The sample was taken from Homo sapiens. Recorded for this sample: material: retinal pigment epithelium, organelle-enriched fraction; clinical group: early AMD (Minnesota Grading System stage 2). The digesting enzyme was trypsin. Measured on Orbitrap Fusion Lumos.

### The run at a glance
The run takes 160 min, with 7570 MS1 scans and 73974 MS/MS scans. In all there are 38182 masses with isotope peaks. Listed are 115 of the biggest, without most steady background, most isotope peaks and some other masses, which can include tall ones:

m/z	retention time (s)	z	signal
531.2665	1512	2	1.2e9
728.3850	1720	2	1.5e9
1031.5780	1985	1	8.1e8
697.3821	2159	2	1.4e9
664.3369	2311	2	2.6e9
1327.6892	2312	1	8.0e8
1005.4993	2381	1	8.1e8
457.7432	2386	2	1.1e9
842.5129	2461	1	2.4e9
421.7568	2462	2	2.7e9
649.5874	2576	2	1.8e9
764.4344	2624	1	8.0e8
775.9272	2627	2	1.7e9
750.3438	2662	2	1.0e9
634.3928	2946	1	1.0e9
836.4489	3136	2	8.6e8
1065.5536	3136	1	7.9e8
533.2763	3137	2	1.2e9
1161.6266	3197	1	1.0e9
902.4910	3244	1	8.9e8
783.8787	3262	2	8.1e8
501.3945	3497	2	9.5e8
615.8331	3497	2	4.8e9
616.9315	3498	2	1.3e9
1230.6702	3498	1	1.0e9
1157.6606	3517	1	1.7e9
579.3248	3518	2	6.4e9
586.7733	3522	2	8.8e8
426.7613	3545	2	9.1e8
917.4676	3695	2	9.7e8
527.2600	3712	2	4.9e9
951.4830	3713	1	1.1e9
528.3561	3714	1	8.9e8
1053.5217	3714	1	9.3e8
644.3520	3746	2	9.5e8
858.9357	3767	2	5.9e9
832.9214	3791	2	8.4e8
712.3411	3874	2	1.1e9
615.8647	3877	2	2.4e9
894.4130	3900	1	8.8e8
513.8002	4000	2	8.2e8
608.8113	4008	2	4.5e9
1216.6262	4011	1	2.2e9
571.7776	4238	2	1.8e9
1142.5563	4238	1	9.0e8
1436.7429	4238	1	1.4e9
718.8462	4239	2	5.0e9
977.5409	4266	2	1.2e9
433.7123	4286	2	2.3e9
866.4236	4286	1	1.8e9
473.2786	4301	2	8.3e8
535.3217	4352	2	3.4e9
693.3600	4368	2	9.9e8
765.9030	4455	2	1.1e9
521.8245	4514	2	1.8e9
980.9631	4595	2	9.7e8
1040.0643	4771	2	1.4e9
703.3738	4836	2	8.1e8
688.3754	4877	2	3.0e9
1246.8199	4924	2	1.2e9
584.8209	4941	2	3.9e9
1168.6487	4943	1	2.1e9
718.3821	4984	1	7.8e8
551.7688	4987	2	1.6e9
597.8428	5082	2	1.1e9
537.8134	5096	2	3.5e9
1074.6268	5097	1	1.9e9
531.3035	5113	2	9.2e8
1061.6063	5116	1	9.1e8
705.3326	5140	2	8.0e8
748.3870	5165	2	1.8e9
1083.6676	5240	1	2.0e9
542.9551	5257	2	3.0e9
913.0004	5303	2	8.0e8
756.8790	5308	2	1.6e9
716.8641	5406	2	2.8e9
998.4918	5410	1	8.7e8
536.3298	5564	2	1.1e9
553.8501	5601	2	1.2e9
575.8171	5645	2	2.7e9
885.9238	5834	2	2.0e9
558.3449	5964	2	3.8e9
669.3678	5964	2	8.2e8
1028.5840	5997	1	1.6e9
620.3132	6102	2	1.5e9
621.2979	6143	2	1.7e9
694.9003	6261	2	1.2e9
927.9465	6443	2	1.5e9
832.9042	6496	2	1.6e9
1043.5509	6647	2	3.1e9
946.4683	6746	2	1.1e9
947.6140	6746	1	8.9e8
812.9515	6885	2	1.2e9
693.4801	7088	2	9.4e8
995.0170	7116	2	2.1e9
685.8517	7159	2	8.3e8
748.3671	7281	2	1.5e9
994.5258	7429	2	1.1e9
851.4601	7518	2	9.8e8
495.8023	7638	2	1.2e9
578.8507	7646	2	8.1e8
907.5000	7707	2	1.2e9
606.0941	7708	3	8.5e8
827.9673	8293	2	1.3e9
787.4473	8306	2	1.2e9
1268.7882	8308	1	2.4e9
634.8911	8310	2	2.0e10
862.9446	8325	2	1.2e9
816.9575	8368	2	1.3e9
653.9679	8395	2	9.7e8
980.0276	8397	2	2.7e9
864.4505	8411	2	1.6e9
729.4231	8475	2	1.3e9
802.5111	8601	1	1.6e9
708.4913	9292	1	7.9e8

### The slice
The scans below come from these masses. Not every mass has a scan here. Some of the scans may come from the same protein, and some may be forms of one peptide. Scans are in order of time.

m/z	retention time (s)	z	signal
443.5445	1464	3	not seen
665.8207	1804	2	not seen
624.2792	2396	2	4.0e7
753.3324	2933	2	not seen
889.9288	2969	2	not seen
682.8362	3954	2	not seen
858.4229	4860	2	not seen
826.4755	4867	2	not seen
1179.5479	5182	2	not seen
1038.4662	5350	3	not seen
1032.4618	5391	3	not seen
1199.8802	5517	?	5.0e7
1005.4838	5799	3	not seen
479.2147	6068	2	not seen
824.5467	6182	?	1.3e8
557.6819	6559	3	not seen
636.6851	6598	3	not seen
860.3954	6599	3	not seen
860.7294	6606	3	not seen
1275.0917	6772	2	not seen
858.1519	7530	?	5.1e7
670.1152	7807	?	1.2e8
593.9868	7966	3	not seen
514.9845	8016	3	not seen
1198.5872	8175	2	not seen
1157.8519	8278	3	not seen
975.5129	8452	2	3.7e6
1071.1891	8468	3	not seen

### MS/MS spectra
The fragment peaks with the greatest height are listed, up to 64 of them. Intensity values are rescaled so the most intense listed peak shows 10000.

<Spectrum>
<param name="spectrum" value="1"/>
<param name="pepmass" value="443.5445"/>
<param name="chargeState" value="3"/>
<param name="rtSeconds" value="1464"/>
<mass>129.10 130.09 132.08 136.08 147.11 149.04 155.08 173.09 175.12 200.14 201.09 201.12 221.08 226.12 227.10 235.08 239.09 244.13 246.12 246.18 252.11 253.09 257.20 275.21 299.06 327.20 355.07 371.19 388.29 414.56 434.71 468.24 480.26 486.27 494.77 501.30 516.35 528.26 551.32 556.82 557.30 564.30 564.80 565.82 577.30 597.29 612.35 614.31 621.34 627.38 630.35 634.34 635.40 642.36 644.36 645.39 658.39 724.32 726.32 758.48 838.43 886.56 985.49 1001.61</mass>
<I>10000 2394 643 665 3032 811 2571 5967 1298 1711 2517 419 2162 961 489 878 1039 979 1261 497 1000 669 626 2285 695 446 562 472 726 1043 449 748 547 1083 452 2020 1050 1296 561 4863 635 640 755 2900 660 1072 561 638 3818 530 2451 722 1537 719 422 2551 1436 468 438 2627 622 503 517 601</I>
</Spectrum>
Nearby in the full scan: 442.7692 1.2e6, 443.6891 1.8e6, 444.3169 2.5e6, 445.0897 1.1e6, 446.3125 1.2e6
Top candidate: no reliable match

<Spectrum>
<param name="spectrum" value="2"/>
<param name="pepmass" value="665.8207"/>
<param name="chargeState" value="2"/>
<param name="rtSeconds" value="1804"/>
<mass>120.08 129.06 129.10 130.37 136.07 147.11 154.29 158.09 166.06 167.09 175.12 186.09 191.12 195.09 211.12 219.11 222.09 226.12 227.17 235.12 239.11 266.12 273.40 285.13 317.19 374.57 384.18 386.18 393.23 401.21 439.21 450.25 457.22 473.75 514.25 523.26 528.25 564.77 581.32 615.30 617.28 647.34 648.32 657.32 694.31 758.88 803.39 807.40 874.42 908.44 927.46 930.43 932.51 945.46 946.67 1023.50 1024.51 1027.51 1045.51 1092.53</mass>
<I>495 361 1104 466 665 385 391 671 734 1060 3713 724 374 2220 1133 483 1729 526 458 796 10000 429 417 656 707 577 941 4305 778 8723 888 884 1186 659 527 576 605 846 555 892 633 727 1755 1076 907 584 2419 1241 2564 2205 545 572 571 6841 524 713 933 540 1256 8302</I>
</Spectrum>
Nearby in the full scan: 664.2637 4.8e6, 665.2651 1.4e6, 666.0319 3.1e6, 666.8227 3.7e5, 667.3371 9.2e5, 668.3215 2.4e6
Top candidate: THFAASVTDPER [high]
From: Acyl-CoA synthetase short-chain family member 3, mitochondrial (ACSS3, Q9H6R3)
Fragment matches: y1+ (175.12), y3+ (401.21), y5+ (617.28), y7+ (803.39), y8+ (874.42), y9+ (945.46), y10+ (1092.53), y11++ (615.30), b2+ (239.11), b3+ (386.18), b4+ (457.22), b5+ (528.25), b9+ (930.43), b10++ (514.25), y1-NH3+ (158.09), y9-H2O+ (927.46), a2+ (211.12), int FA-CO (191.12), int FA (219.11), int HF (285.13), immonium F (120.08)

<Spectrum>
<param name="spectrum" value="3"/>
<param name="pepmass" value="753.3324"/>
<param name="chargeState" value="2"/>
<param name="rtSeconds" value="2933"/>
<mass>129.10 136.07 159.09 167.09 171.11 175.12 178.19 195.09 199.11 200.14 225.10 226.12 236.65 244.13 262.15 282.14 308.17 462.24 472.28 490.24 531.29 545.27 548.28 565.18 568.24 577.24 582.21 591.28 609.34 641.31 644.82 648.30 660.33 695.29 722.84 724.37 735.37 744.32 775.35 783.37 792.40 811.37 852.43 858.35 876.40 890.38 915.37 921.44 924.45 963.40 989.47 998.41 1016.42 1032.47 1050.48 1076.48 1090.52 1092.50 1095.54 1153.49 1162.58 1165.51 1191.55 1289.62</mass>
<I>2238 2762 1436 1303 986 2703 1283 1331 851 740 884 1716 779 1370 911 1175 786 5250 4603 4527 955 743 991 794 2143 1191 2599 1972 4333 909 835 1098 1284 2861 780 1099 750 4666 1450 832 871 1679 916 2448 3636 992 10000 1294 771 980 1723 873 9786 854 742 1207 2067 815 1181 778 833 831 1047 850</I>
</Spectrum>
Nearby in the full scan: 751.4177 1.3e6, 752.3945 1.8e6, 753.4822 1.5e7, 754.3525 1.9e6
Top candidate: [Glu->pyro-Glu]-ELAGHTGYLSC[Carbamidomethyl]C[Carbamidomethyl]R [medium]
From: Guanine nucleotide-binding protein G(I)/G(S)/G(T) subunit beta-1 (GNB1, P62873), if the peptide is right
Fragment matches: y1+ (175.12), y4+ (582.21), y5+ (695.29), y6+ (858.35), y7+ (915.37), y8+ (1016.42), y9++ (577.24), b5+ (490.24), b6+ (591.28), b7+ (648.30), b8+ (811.37), b9+ (924.45), y4-NH3+ (565.18), y8-H2O+ (998.41), y9-H2O++ (568.24), a5+ (462.24), a8+ (783.37), precursor-H2O++ (744.32), int GH-CO (167.09), int GH (195.09), immonium Y (136.07)

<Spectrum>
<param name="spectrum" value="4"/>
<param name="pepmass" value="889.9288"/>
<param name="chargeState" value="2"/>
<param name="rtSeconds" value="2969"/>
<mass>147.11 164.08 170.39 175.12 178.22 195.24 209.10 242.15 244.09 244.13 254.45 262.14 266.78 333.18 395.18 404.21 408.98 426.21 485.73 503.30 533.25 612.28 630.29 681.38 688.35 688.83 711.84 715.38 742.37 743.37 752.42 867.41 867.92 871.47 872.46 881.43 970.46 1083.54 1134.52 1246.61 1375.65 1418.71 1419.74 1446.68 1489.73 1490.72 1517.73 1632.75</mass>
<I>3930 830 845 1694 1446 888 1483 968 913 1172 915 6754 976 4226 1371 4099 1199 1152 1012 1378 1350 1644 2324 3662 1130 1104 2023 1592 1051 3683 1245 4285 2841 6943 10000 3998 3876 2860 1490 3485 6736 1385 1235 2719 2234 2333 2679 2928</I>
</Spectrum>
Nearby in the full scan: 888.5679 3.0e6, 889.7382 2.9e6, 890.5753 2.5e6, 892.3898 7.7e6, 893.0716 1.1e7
Top candidate: LQDNVREDLYEAADK [high]
From: Prostaglandin E synthase 2 (PTGES2, Q9H7Z7)
Fragment matches: y1+ (147.11), y2+ (262.14), y3+ (333.18), y4+ (404.21), y5+ (533.25), y12++ (711.84), b2+ (242.15), b8+ (970.46), b8++ (485.73), b9+ (1083.54), b10+ (1246.61), b11+ (1375.65), b12+ (1446.68), b13+ (1517.73), b14+ (1632.75), y2-H2O+ (244.13), a13+ (1489.73), int QD (244.09), a13+ iso1 (1490.72)

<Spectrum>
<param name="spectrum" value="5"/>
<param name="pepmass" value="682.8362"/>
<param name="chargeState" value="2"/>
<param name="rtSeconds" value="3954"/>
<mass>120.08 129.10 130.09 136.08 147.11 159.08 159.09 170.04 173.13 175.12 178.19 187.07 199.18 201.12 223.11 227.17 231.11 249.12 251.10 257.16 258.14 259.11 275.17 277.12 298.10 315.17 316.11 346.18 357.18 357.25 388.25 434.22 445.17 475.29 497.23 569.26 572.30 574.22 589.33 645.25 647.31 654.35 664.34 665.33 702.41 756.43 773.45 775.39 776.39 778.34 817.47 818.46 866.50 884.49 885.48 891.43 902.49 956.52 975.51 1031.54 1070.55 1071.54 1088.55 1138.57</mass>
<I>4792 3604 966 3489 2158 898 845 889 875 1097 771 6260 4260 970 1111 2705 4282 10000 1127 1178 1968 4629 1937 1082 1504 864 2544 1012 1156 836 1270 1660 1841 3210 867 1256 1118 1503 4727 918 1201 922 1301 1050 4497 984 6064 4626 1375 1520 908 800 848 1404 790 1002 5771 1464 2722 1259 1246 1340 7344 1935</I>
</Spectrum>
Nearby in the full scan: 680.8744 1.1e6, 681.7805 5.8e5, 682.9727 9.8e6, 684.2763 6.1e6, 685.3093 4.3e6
Top candidate: EFGEEALNSLQK [high]
From: ADP-ribose pyrophosphatase, mitochondrial (NUDT9, Q9BW91)
Fragment matches: y1+ (147.11), y2+ (275.17), y3+ (388.25), y4+ (475.29), y5+ (589.33), y6+ (702.41), y7+ (773.45), y8+ (902.49), y9+ (1031.54), y10+ (1088.55), b2+ (277.12), y1-H2O+ (129.10), y1-NH3+ (130.09), y2-H2O+ (257.16), y2-NH3+ (258.14), y5-NH3+ (572.30), y7-NH3+ (756.43), y8-H2O+ (884.49), y8-NH3+ (885.48), y10-H2O+ (1070.55), y10-NH3+ (1071.54), b2-H2O+ (259.11), b4-H2O+ (445.17), b5-H2O+ (574.22), b6-H2O+ (645.25), a2+ (249.12), int GE-CO (159.08), int SL-CO (173.13), int GE (187.07), int SL (201.12), int GEE-H2O (298.10), int LNS (315.17), int GEE (316.11), immonium F (120.08)
Probably mixed in: LLYSIGANVSAEK, charge 2, m/z 682.87; its peaks: b2+ (227.17), y4+ (434.22), y8+ (775.39), y10+ (975.51), y11+ (1138.57)

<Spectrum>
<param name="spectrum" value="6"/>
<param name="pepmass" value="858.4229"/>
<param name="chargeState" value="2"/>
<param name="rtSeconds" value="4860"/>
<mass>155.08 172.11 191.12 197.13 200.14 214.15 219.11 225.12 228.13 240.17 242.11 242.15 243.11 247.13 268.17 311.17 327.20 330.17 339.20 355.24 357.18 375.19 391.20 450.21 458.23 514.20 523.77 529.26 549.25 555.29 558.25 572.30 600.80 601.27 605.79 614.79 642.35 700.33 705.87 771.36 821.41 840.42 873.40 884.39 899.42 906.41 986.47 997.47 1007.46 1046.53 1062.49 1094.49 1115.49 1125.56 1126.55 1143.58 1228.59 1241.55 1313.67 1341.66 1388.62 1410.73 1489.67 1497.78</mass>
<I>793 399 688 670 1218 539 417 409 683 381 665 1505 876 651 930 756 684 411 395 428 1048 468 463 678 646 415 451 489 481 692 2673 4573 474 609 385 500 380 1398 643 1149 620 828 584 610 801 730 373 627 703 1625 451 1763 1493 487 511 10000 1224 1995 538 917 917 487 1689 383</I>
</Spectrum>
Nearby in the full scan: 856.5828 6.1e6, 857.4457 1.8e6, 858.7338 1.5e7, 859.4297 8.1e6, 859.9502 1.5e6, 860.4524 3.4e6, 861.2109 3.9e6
Top candidate: NQKDDVAQTDLLQID [high]
From: Amino acid transporter heavy chain SLC3A2 (SLC3A2, P08195)
Fragment matches: y2+ (247.13), y3+ (375.19), b2+ (243.11), b5+ (601.27), b6+ (700.33), b7+ (771.36), b8+ (899.42), b8++ (450.21), b10+ (1115.49), b10++ (558.25), b11+ (1228.59), b11++ (614.79), b12+ (1341.66), y3-H2O+ (357.18), b10-H2O++ (549.25), b11-H2O++ (605.79), a12+ (1313.67), int TDL (330.17), int LLQ (355.24)

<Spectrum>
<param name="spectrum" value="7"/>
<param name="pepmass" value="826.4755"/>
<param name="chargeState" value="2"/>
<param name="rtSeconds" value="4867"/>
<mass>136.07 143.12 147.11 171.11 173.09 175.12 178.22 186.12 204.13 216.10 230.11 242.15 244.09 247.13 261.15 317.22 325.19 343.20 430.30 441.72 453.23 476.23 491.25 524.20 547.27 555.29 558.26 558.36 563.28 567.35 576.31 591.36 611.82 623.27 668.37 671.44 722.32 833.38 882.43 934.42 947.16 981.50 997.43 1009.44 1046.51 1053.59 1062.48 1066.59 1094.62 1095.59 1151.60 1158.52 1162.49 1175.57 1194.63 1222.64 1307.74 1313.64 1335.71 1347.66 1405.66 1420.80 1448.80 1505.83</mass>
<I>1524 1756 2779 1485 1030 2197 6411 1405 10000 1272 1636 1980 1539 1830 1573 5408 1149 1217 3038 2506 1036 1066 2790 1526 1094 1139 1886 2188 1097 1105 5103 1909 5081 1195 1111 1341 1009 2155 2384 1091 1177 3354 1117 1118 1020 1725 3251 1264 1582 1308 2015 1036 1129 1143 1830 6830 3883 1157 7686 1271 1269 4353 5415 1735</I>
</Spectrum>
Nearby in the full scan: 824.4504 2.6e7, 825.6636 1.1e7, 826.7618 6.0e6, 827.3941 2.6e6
Top candidate: SQEGRPVQVIGALIGK [high]
From: COP9 signalosome complex subunit 6 (COPS6, Q7L5N1)
Fragment matches: y1+ (147.11), y2+ (204.13), y3+ (317.22), y4+ (430.30), y6+ (558.36), y7+ (671.44), b2+ (216.10), b5+ (558.26), b8+ (882.43), b8++ (441.72), b9+ (981.50), b9++ (491.25), b11+ (1151.60), b11++ (576.31), b12+ (1222.64), b12++ (611.82), b13+ (1335.71), b13++ (668.37), b14+ (1448.80), b15+ (1505.83), y2-H2O+ (186.12), a13+ (1307.74), int IG-CO (143.12), int IG (171.11), int IGA (242.15), int PVQ (325.19)

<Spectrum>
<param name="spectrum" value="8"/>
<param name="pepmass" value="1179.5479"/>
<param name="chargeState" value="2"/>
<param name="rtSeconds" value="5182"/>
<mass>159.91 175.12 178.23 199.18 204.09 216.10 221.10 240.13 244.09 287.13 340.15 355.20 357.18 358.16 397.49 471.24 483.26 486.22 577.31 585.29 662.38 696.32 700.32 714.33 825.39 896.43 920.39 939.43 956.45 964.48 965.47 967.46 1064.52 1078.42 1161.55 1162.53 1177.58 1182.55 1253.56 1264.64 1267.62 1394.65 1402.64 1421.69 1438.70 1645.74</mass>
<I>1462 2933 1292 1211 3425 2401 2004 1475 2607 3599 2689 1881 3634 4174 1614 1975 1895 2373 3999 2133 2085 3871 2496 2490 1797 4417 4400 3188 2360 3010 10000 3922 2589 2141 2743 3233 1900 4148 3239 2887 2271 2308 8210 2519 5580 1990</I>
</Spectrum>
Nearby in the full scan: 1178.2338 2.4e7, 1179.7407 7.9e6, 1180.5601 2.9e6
Top candidate: EVELNELEPEKQPMNAASGAAM [fairly high]
From: Amino acid transporter heavy chain SLC3A2 (SLC3A2, P08195)
Fragment matches: y2+ (221.10), y10+ (920.39), y14+ (1402.64), b3+ (358.16), b4+ (471.24), b5+ (585.29), b6+ (714.33), b8+ (956.45), b10+ (1182.55), b12+ (1438.70), b3-H2O+ (340.15), b6-H2O+ (696.32), b8-NH3+ (939.43), b12-NH3+ (1421.69), b14-NH3++ (825.39), int ASG (216.10), int AASG (287.13), int PEK (355.20), int ELN (357.18), int PEKQ (483.26), int ELNE (486.22)

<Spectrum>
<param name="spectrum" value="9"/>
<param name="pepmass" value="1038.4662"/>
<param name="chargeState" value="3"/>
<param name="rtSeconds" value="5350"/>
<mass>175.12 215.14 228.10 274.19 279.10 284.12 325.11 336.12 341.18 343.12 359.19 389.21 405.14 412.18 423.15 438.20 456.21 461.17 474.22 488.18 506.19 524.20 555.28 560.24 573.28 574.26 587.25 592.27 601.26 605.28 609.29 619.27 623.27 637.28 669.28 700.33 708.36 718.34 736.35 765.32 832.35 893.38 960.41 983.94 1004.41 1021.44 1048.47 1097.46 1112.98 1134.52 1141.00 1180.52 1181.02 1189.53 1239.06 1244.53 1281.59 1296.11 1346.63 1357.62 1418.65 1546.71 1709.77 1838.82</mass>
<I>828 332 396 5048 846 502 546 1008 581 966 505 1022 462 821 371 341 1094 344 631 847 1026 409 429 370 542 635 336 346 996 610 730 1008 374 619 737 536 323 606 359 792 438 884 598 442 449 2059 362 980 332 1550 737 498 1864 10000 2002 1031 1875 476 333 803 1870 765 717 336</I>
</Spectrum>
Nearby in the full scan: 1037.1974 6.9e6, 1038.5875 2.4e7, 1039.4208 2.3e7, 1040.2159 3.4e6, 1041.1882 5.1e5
Top candidate: YDGSTIVPGEQGAEYQHFIQQC[Carbamidomethyl]TDDVR [high]
From: Coactosin-like protein (COTL1, Q14019)
Fragment matches: y1+ (175.12), y2+ (274.19), y3+ (389.21), y6+ (765.32), y7+ (893.38), y8+ (1021.44), y9+ (1134.52), y10+ (1281.59), y11+ (1418.65), y12+ (1546.71), y13+ (1709.77), y14+ (1838.82), y16++ (983.94), y19++ (1141.00), y20++ (1189.53), y21++ (1239.06), b2+ (279.10), b3+ (336.12), b4+ (423.15), b5+ (524.20), b6+ (637.28), b7+ (736.35), y8-NH3+ (1004.41), y20-H2O++ (1180.52), y20-NH3++ (1181.02), b4-H2O+ (405.14), b5-H2O+ (506.19), b6-H2O+ (619.27), b7-H2O+ (718.34), a6+ (609.29), a7+ (708.36), int TI (215.14), int PGE (284.12), int GSTI (359.19), int PGEQ (412.18)

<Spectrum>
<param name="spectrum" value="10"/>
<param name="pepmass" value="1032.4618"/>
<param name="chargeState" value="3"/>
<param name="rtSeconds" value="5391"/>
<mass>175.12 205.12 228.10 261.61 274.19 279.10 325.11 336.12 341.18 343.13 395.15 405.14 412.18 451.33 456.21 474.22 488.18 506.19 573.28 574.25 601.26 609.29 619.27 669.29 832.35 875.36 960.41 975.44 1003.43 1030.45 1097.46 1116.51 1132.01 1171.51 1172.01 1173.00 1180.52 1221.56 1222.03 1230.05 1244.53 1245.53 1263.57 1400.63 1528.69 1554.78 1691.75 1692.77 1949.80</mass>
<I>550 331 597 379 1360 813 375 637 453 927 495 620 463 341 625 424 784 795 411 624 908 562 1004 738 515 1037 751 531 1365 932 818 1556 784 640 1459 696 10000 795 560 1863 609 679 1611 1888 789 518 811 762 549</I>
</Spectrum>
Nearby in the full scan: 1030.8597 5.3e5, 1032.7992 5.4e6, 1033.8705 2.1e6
Top candidate: YDGSTIVPGEQGAEYQHFIQQC[Carbamidomethyl]TDD[Dehydrated]VR [very low]; or YDGSTIVPGEQGAEYQHFIQQC[Carbamidomethyl]TD[Dehydrated]DVR [very low]; or YDGSTIVPGEQGAEYQHFIQQC[Carbamidomethyl]T[Dehydrated]DDVR [very low]
The peaks do not settle the modification site.
From: Coactosin-like protein (COTL1, Q14019)
Fragment matches for the first candidate: y1+ (175.12), y2+ (274.19), y7+ (875.36), y8+ (1003.43), y9+ (1116.51), y10+ (1263.57), y11+ (1400.63), y12+ (1528.69), y13+ (1691.75), y20++ (1180.52), y21++ (1230.05), b2+ (279.10), b3+ (336.12), y17-NH3++ (1030.45), y20-H2O++ (1171.51), y20-NH3++ (1172.01), b4-H2O+ (405.14), b5-H2O+ (506.19), b6-H2O+ (619.27), int PGEQ (412.18)

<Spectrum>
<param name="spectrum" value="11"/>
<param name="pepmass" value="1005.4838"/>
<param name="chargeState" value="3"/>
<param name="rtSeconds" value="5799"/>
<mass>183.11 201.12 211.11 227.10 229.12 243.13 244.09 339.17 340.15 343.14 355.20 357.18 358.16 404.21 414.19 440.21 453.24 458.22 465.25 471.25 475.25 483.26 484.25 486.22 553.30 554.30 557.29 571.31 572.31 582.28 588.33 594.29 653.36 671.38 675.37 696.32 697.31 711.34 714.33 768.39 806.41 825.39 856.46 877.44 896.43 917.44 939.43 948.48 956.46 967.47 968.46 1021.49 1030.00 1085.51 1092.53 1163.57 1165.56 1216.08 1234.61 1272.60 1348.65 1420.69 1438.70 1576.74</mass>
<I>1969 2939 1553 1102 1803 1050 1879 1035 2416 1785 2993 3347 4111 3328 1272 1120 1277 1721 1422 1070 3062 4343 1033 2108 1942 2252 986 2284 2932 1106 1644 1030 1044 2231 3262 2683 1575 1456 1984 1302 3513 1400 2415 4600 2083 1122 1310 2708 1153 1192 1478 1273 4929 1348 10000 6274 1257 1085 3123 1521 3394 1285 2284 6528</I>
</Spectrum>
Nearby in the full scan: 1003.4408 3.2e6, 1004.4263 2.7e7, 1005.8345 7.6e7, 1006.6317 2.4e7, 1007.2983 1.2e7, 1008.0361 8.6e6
Compared with scan 8, the neutral mass is about 656.35 Da heavier. Recurring here: that scan's b3+, b6+, b8+ and b12+. Moved by the same mass: that scan's y2+ to 877.44 (y9+ here), y10+ to 1576.74 (y17+ here).
Top candidate: EVELNELEPEKQPMNAASGAAMSLAGAEK [high]
From: Amino acid transporter heavy chain SLC3A2 (SLC3A2, P08195)
Fragment matches: y4+ (404.21), y5+ (475.25), y6+ (588.33), y7+ (675.37), y8+ (806.41), y9+ (877.44), y10+ (948.48), y12+ (1092.53), y13+ (1163.57), y14+ (1234.61), y15+ (1348.65), y17+ (1576.74), y21++ (1030.00), y25++ (1272.60), b2+ (229.12), b3+ (358.16), b6+ (714.33), b8+ (956.46), b12+ (1438.70), y5-NH3+ (458.22), y6-NH3+ (571.31), y21-NH3++ (1021.49), y22-H2O++ (1085.51), b2-H2O+ (211.11), b3-H2O+ (340.15), b4-H2O+ (453.24), b6-H2O+ (696.32), b8-NH3+ (939.43), b12-H2O+ (1420.69), b12-NH3++ (711.34), b14-NH3++ (825.39), b16-H2O++ (917.44), a2+ (201.12), int EP (227.10), int EL (243.13), int NE (244.09), int ELN-H2O (339.17), int PMN (343.14), int PEK (355.20), int ELN (357.18), int PEKQ (483.26), int ELNE (486.22)

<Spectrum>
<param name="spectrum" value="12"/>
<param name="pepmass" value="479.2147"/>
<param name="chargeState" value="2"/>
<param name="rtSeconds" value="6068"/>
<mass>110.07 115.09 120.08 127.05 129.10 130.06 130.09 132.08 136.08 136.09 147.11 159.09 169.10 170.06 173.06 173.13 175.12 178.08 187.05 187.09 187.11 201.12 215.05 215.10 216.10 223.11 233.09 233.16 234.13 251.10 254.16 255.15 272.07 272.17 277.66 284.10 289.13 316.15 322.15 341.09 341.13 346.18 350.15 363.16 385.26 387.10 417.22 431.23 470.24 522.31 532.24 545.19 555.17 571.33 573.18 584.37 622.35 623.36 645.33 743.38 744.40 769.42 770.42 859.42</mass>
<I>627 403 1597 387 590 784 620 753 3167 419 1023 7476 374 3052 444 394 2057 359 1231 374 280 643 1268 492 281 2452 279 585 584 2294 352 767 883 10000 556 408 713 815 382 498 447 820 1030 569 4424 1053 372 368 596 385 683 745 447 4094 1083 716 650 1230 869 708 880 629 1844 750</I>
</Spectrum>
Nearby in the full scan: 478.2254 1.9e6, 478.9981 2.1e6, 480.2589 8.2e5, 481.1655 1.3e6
Top candidate: C[Pyro-carbamidomethyl]AGDWLPR [medium]
From: Alpha-1,3/1,6-mannosyltransferase ALG2 (ALG2, Q9H553), if the peptide is right
Fragment matches: y1+ (175.12), y2+ (272.17), y3+ (385.26), y4+ (571.33), y6+ (743.38), b2+ (215.05), b3+ (272.07), b4+ (387.10), b5+ (573.18), y2-H2O+ (254.16), y2-NH3+ (255.15), y4-NH3++ (277.66), b5-H2O+ (555.17), a2+ (187.05), int GD (173.06), immonium W (159.09)

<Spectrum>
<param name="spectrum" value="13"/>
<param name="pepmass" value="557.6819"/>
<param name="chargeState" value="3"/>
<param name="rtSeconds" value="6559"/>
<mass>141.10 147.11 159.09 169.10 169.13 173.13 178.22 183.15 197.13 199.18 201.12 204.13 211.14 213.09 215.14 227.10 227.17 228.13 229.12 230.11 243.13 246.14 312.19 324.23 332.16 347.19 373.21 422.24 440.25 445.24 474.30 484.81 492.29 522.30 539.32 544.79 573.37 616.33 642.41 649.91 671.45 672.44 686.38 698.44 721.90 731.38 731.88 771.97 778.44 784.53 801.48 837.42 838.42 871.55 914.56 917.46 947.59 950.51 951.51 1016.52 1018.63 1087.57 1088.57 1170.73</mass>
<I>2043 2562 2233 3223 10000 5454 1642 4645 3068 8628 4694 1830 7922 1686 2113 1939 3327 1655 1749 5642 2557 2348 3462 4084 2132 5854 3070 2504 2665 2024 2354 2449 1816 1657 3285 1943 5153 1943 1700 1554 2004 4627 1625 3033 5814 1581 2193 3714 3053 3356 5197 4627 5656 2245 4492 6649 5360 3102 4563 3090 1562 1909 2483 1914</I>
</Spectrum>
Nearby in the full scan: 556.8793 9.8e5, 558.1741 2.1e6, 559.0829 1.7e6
Top candidate: KFLLLGLRPFIPEK [fairly high]
From: Cerebral cavernous malformations 2 protein (CCM2, Q9BSQ5)
Fragment matches: y1+ (147.11), y3+ (373.21), y13++ (771.97), b6+ (672.44), b11++ (649.91), b12++ (698.44), y5-NH3+ (616.33)

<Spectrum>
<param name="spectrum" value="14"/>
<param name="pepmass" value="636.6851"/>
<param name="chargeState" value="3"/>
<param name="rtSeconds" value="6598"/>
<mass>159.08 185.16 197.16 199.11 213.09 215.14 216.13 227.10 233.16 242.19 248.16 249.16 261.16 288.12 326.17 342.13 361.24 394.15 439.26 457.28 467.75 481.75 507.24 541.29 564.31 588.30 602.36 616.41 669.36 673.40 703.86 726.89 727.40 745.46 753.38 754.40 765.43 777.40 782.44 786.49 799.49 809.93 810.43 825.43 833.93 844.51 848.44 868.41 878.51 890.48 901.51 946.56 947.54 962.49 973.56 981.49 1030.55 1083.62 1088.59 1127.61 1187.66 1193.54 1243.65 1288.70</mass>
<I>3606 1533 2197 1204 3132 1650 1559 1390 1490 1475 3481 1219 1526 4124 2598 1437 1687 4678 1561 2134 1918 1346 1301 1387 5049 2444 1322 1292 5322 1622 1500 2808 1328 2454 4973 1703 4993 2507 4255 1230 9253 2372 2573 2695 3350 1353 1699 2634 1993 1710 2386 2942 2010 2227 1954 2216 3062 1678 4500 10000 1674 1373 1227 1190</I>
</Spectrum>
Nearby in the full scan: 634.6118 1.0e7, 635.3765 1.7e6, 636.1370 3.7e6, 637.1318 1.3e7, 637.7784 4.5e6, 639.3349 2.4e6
Top candidate: KILFYC[Carbamidomethyl]HFPDLLLTK [high]
From: Alpha-1,3/1,6-mannosyltransferase ALG2 (ALG2, Q9H553)
Fragment matches: y2+ (248.16), y3+ (361.24), y7+ (799.49), y8+ (946.56), y9+ (1083.62), y10+ (1243.65), y11++ (703.86), y12++ (777.40), y13++ (833.93), y14++ (890.48), b2+ (242.19), b6+ (825.43), b7+ (962.49), b7++ (481.75), int PDL (326.17)

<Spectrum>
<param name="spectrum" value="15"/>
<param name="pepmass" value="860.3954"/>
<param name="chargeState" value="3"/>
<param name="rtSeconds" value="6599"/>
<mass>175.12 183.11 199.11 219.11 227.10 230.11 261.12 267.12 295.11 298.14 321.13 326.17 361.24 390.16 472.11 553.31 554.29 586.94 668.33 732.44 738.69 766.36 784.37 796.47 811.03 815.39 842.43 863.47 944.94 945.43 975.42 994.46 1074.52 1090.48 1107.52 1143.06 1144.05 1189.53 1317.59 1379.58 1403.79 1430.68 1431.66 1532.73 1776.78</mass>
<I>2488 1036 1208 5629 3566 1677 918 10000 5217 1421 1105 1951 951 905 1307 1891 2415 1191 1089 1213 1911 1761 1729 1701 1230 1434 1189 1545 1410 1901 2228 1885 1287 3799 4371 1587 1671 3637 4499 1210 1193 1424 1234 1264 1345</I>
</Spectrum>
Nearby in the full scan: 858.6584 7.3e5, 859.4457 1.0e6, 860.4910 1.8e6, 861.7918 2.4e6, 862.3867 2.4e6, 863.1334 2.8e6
Top candidate: YMAPEVLDETIQVDC[Carbamidomethyl]FDSYKR [high]
From: Activin receptor type-1 (ACVR1, Q04771)
Fragment matches: y1+ (175.12), y4+ (553.31), y5+ (668.33), y6+ (815.39), y7+ (975.42), y8+ (1090.48), y9+ (1189.53), y10+ (1317.59), y11+ (1430.68), y12++ (766.36), y15++ (944.94), y16++ (994.46), y18++ (1107.52), y19++ (1143.06), b2+ (295.11), a2+ (267.12), int PE-CO (199.11), int PE (227.10), int APE (298.14), int PEV (326.17)

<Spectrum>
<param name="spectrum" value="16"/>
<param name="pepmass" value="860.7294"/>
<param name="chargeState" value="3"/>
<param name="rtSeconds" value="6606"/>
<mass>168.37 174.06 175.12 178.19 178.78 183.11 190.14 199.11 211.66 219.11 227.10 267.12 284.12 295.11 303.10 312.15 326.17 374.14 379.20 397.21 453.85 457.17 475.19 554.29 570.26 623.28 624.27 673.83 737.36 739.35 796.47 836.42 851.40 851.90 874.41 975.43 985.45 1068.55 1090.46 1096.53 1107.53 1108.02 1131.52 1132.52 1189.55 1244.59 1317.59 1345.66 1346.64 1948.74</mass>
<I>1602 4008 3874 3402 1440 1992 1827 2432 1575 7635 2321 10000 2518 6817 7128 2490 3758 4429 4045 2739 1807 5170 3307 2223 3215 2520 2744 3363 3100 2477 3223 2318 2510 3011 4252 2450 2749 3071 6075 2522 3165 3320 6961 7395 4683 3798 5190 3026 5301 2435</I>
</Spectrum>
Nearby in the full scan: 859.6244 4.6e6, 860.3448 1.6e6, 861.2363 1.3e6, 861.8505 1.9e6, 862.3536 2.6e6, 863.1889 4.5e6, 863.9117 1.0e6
Top candidate: YMAPEVLDETIQVDC[Carbamidomethyl]FDSYKR isolated at M+1 [fairly high]
From: Activin receptor type-1 (ACVR1, Q04771)
Fragment matches: y1+ (175.12), y7+ (975.43), y8+ (1090.46), y9+ (1189.55), y10+ (1317.59), y18++ (1107.53), b2+ (295.11), b10-H2O+ (1131.52), b11-H2O+ (1244.59), a2+ (267.12), int PEV (326.17), int SYK (379.20), int APEV (397.21), b10-H2O+ iso1 (1132.52)

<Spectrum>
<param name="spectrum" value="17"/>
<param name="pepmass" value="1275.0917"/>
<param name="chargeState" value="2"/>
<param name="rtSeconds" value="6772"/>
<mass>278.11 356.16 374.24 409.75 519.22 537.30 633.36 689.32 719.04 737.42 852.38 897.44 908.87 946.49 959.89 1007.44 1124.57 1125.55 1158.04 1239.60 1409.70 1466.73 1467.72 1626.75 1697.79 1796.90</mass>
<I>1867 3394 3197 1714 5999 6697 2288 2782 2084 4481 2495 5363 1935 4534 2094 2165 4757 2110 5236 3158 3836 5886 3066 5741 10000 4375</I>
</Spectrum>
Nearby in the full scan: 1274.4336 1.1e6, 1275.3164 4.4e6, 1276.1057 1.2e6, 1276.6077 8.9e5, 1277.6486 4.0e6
Top candidate: YAPSGNYVAC[Carbamidomethyl]GGLDNIC[Carbamidomethyl]SIYNLK [high]
From: Guanine nucleotide-binding protein G(I)/G(S)/G(T) subunit beta-1 (GNB1, P62873) (or a close relative)
Fragment matches: y3+ (374.24), y4+ (537.30), y6+ (737.42), y7+ (897.44), y9+ (1124.57), y10+ (1239.60), y12+ (1409.70), y13+ (1466.73), y14+ (1626.75), y15+ (1697.79), y16+ (1796.90), y21++ (1158.04), b8+ (852.38), y5-NH3+ (633.36), int NY (278.11), int PSGN (356.16), int PSGNY (519.22)

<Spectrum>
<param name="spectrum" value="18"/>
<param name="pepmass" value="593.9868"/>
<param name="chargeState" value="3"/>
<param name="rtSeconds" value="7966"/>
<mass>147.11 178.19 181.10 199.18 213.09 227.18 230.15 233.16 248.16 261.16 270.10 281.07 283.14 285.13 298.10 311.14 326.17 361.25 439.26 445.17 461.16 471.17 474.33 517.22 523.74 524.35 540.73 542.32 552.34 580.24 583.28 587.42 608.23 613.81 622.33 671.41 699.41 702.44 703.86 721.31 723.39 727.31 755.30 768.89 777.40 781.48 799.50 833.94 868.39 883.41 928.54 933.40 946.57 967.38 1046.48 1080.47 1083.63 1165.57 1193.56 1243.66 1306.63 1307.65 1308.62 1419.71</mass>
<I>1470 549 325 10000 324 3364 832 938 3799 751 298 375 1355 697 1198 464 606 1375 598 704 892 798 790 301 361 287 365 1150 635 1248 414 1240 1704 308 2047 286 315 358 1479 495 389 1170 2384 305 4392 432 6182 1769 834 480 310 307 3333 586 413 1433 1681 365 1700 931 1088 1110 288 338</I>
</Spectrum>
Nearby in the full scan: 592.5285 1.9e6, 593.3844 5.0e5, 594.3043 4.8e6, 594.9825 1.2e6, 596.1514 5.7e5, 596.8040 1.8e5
Relative to scan 14, this peptide measures about 128.09 Da lighter. Shared peaks include scan 14's y3+, y7+, y8+, y9+, y10+, y11++, y12++ and y13++.
Top candidate: ILFYC[Carbamidomethyl]HFPDLLLTK [high]
From: Alpha-1,3/1,6-mannosyltransferase ALG2 (ALG2, Q9H553)
Fragment matches: y1+ (147.11), y2+ (248.16), y3+ (361.25), y4+ (474.33), y5+ (587.42), y6+ (702.44), y7+ (799.50), y8+ (946.57), y9+ (1083.63), y9++ (542.32), y10+ (1243.66), y10++ (622.33), y11++ (703.86), y12++ (777.40), y13++ (833.94), b2+ (227.18), b9+ (1193.56), b10+ (1306.63), b11+ (1419.71), y2-H2O+ (230.15), y7-H2O+ (781.48), y10-NH3++ (613.81), y12-NH3++ (768.89), a2+ (199.18), int PD (213.09), int LF-CO (233.16), int LF (261.16), int C[Carbamidomethyl]H-CO (270.10), int FY-CO (283.14), int HF (285.13), int C[Carbamidomethyl]H (298.10), int FY (311.14), int PDL (326.17), int PDLL (439.26), int C[Carbamidomethyl]HF (445.17), int YC[Carbamidomethyl]H (461.16), int FYC[Carbamidomethyl] (471.17), int FYC[Carbamidomethyl]H (608.23)

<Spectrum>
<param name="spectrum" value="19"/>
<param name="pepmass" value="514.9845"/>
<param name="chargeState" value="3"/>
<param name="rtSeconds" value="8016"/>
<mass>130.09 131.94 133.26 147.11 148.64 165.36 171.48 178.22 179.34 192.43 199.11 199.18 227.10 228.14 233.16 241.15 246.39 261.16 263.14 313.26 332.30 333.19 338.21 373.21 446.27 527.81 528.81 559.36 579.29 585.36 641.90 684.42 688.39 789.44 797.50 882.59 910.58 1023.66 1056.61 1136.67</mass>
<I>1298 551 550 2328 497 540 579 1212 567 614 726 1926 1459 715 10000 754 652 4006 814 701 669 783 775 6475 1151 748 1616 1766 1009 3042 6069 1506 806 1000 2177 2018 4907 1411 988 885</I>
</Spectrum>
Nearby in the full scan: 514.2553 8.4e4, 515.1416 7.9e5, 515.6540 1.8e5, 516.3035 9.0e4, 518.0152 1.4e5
Top candidate: FLLLGLRPFIPEK [high]
From: Cerebral cavernous malformations 2 protein (CCM2, Q9BSQ5)
Fragment matches: y1+ (147.11), y3+ (373.21), y9+ (1056.61), y9++ (528.81), y10++ (585.36), y11++ (641.90), b2+ (261.16), b8+ (910.58), y1-NH3+ (130.09), a2+ (233.16), a8+ (882.59), int PE-CO (199.11), int PE (227.10)

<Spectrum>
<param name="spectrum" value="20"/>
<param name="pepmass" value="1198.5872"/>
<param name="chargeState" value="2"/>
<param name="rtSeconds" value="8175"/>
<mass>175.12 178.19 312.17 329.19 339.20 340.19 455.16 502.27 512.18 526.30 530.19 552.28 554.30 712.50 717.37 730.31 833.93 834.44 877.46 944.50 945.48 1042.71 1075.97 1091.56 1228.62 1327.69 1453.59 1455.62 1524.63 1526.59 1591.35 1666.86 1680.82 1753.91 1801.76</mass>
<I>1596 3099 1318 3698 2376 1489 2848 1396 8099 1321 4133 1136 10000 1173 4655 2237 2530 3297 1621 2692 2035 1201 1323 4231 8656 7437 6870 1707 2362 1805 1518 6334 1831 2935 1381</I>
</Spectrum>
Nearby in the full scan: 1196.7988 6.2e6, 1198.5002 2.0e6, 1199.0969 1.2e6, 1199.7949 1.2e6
Top candidate: [Gln->pyro-Glu]-QMETGLSPEIVHFNLYPQPGR [high]
From: Endoplasmic reticulum mannosyl-oligosaccharide 1,2-alpha-mannosidase (MAN1B1, Q9UKM7)
Fragment matches: y1+ (175.12), y3+ (329.19), y5+ (554.30), y6+ (717.37), y8+ (944.50), y9+ (1091.56), y10+ (1228.62), y11+ (1327.69), y14+ (1666.86), y14++ (833.93), y15+ (1753.91), y15++ (877.46), b5+ (530.19), b7+ (730.31), y3-NH3+ (312.17), b4-H2O+ (455.16), b5-H2O+ (512.18), int PEI (340.19), int LYPQ (502.27)

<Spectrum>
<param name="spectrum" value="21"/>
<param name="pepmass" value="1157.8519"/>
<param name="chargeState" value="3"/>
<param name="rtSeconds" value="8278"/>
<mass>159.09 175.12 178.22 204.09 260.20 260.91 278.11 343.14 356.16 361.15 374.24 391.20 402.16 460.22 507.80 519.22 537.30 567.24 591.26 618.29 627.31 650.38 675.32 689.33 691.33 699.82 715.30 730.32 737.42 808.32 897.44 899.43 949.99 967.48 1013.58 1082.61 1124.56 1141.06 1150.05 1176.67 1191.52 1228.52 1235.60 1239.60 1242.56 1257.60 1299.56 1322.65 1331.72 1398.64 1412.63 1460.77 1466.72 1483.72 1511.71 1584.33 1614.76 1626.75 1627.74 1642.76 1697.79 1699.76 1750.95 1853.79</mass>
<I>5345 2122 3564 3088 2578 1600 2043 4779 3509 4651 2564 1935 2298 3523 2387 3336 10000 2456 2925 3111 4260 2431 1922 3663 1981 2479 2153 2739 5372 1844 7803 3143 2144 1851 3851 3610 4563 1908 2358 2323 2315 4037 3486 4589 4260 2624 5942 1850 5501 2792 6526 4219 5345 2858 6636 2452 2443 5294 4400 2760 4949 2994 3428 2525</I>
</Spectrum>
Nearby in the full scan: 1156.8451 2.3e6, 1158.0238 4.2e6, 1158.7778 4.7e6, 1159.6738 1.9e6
Compared with scan 17, this peptide measures about 922.37 Da heavier. Recurring here: that scan's y4+, y6+, y7+, y9+, y10+, y13+, y14+ and y15+.
Top candidate: SSWVMTC[Carbamidomethyl]AYAPSGNYVAC[Carbamidomethyl]GGLDNIC[Carbamidomethyl]SIYNLK [fairly high]
From: Guanine nucleotide-binding protein G(I)/G(S)/G(T) subunit beta-1 (GNB1, P62873) (or a close relative)
Fragment matches: y2+ (260.20), y3+ (374.24), y4+ (537.30), y5+ (650.38), y6+ (737.42), y7+ (897.44), y9+ (1124.56), y10+ (1239.60), y13+ (1466.72), y14+ (1626.75), y15+ (1697.79), b3+ (361.15), b4+ (460.22), b5+ (591.26), b3-H2O+ (343.14), int PSGN (356.16), int PSGNY (519.22), int PSGNYV (618.29), immonium W (159.09)

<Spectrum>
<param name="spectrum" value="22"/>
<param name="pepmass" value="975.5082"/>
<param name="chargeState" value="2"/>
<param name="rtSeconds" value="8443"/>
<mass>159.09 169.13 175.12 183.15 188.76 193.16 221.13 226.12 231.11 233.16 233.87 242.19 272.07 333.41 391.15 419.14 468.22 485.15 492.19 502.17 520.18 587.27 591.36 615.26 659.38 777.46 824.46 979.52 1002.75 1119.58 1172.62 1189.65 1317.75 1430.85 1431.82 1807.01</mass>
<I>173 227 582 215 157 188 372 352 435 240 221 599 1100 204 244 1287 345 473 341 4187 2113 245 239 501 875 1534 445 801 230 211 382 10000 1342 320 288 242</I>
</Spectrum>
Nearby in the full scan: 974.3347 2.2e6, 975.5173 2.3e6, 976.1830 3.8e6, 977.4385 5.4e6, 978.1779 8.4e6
Top candidate: C[Pyro-carbamidomethyl]QFTLKPISDSVGVFLR [fairly high]
From: Calcium uniporter protein, mitochondrial (MCU, Q8NE86)
Fragment matches: y1+ (175.12), y5+ (591.36), y7+ (777.46), y9+ (979.52), y11+ (1189.65), y12+ (1317.75), y12++ (659.38), y16+ (1807.01), b2+ (272.07), b3+ (419.14), b4+ (520.18), y11-NH3+ (1172.62), b4-H2O+ (502.17), b5-H2O+ (615.26), a3+ (391.15), a4+ (492.19), int LK (242.19)

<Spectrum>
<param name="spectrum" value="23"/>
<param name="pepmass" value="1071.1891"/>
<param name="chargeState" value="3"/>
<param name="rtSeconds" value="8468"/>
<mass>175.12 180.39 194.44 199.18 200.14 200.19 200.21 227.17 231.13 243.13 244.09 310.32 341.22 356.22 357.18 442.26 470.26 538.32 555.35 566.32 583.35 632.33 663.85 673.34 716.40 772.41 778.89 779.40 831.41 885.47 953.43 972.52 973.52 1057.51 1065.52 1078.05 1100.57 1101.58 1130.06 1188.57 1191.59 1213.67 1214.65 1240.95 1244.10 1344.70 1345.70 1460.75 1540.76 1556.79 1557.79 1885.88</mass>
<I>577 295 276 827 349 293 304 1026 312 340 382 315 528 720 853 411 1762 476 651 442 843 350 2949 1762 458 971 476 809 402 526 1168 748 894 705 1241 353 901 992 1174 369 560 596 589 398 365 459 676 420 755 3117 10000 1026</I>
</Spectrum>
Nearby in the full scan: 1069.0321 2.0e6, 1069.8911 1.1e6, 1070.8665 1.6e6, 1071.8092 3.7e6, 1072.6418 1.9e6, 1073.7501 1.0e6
Top candidate: [Gln->pyro-Glu]-QNRDEVLDNLLAFVC[Carbamidomethyl]DIRPEIHENYR [low]
From: V-type proton ATPase subunit G 1 (ATP6V1G1, O75348), if the peptide is right
Fragment matches: y1+ (175.12), y6+ (831.41), y8+ (1057.51), y10++ (663.85), y18++ (1130.06), b8+ (953.43), b16+ (1885.88), b18++ (1078.05), precursor-NH3+++ (1065.52)
Probably mixed in: LLENIPDMLQSLVGQQNAR, charge 2, m/z 1070.06; its peaks: b2+ (227.17), b3+ (356.22), b4+ (470.26), b5+ (583.35), y6+ (673.34), y7+ (772.41), y9+ (972.52), y11+ (1213.67), y14+ (1556.79)

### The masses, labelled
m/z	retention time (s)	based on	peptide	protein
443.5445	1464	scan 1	unlabelled	-
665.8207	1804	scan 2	THFAASVTDPER	ACSS3
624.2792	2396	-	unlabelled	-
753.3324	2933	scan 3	[Glu->pyro-Glu]-ELAGHTGYLSC[Carbamidomethyl]C[Carbamidomethyl]R (uncertain)	GNB1, if the peptide is right
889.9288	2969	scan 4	LQDNVREDLYEAADK	PTGES2
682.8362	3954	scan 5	EFGEEALNSLQK	NUDT9
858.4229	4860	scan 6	NQKDDVAQTDLLQID	SLC3A2
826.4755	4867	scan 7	SQEGRPVQVIGALIGK	COPS6
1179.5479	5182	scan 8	EVELNELEPEKQPMNAASGAAM	SLC3A2
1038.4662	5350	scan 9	YDGSTIVPGEQGAEYQHFIQQC[Carbamidomethyl]TDDVR	COTL1
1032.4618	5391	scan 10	YDGSTIVPGEQGAEYQHFIQQC[Carbamidomethyl]TDD[Dehydrated]VR (site uncertain)	COTL1
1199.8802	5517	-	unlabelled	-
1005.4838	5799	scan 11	EVELNELEPEKQPMNAASGAAMSLAGAEK	SLC3A2
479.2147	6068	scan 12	C[Pyro-carbamidomethyl]AGDWLPR (uncertain)	ALG2, if the peptide is right
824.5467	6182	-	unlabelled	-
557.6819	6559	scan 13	KFLLLGLRPFIPEK	CCM2
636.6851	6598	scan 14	KILFYC[Carbamidomethyl]HFPDLLLTK	ALG2
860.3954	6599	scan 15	YMAPEVLDETIQVDC[Carbamidomethyl]FDSYKR	ACVR1
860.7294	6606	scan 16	YMAPEVLDETIQVDC[Carbamidomethyl]FDSYKR isolated at M+1	ACVR1
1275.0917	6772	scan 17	YAPSGNYVAC[Carbamidomethyl]GGLDNIC[Carbamidomethyl]SIYNLK	GNB1 (or a close relative)
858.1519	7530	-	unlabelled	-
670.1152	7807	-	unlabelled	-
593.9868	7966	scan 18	ILFYC[Carbamidomethyl]HFPDLLLTK	ALG2
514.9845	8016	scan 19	FLLLGLRPFIPEK	CCM2
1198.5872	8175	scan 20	[Gln->pyro-Glu]-QMETGLSPEIVHFNLYPQPGR	MAN1B1
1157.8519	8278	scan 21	SSWVMTC[Carbamidomethyl]AYAPSGNYVAC[Carbamidomethyl]GGLDNIC[Carbamidomethyl]SIYNLK	GNB1 (or a close relative)
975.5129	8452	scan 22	C[Pyro-carbamidomethyl]QFTLKPISDSVGVFLR	MCU
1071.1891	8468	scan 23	[Gln->pyro-Glu]-QNRDEVLDNLLAFVC[Carbamidomethyl]DIRPEIHENYR (uncertain)	ATP6V1G1, if the peptide is right

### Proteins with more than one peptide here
- Scans 6, 8 and 11: 3 peptides of Amino acid transporter heavy chain SLC3A2 (SLC3A2, P08195). These scans cover residues 112-140 and 267-281 of its 630 residues.
- Scans 13 and 19: 2 peptides of Cerebral cavernous malformations 2 protein (CCM2, Q9BSQ5). These scans cover residues 347-360 of its 444 residues.
- Scans 14 and 18: 2 peptides of Alpha-1,3/1,6-mannosyltransferase ALG2 (ALG2, Q9H553). These scans cover residues 132-146 of its 416 residues. Scan 12 may belong here too.
- Scans 17 and 21: 2 peptides of Guanine nucleotide-binding protein G(I)/G(S)/G(T) subunit beta-1 (GNB1, P62873). These scans cover residues 97-127 of its 340 residues. Each could also come from a close relative. Scan 3 may belong here too.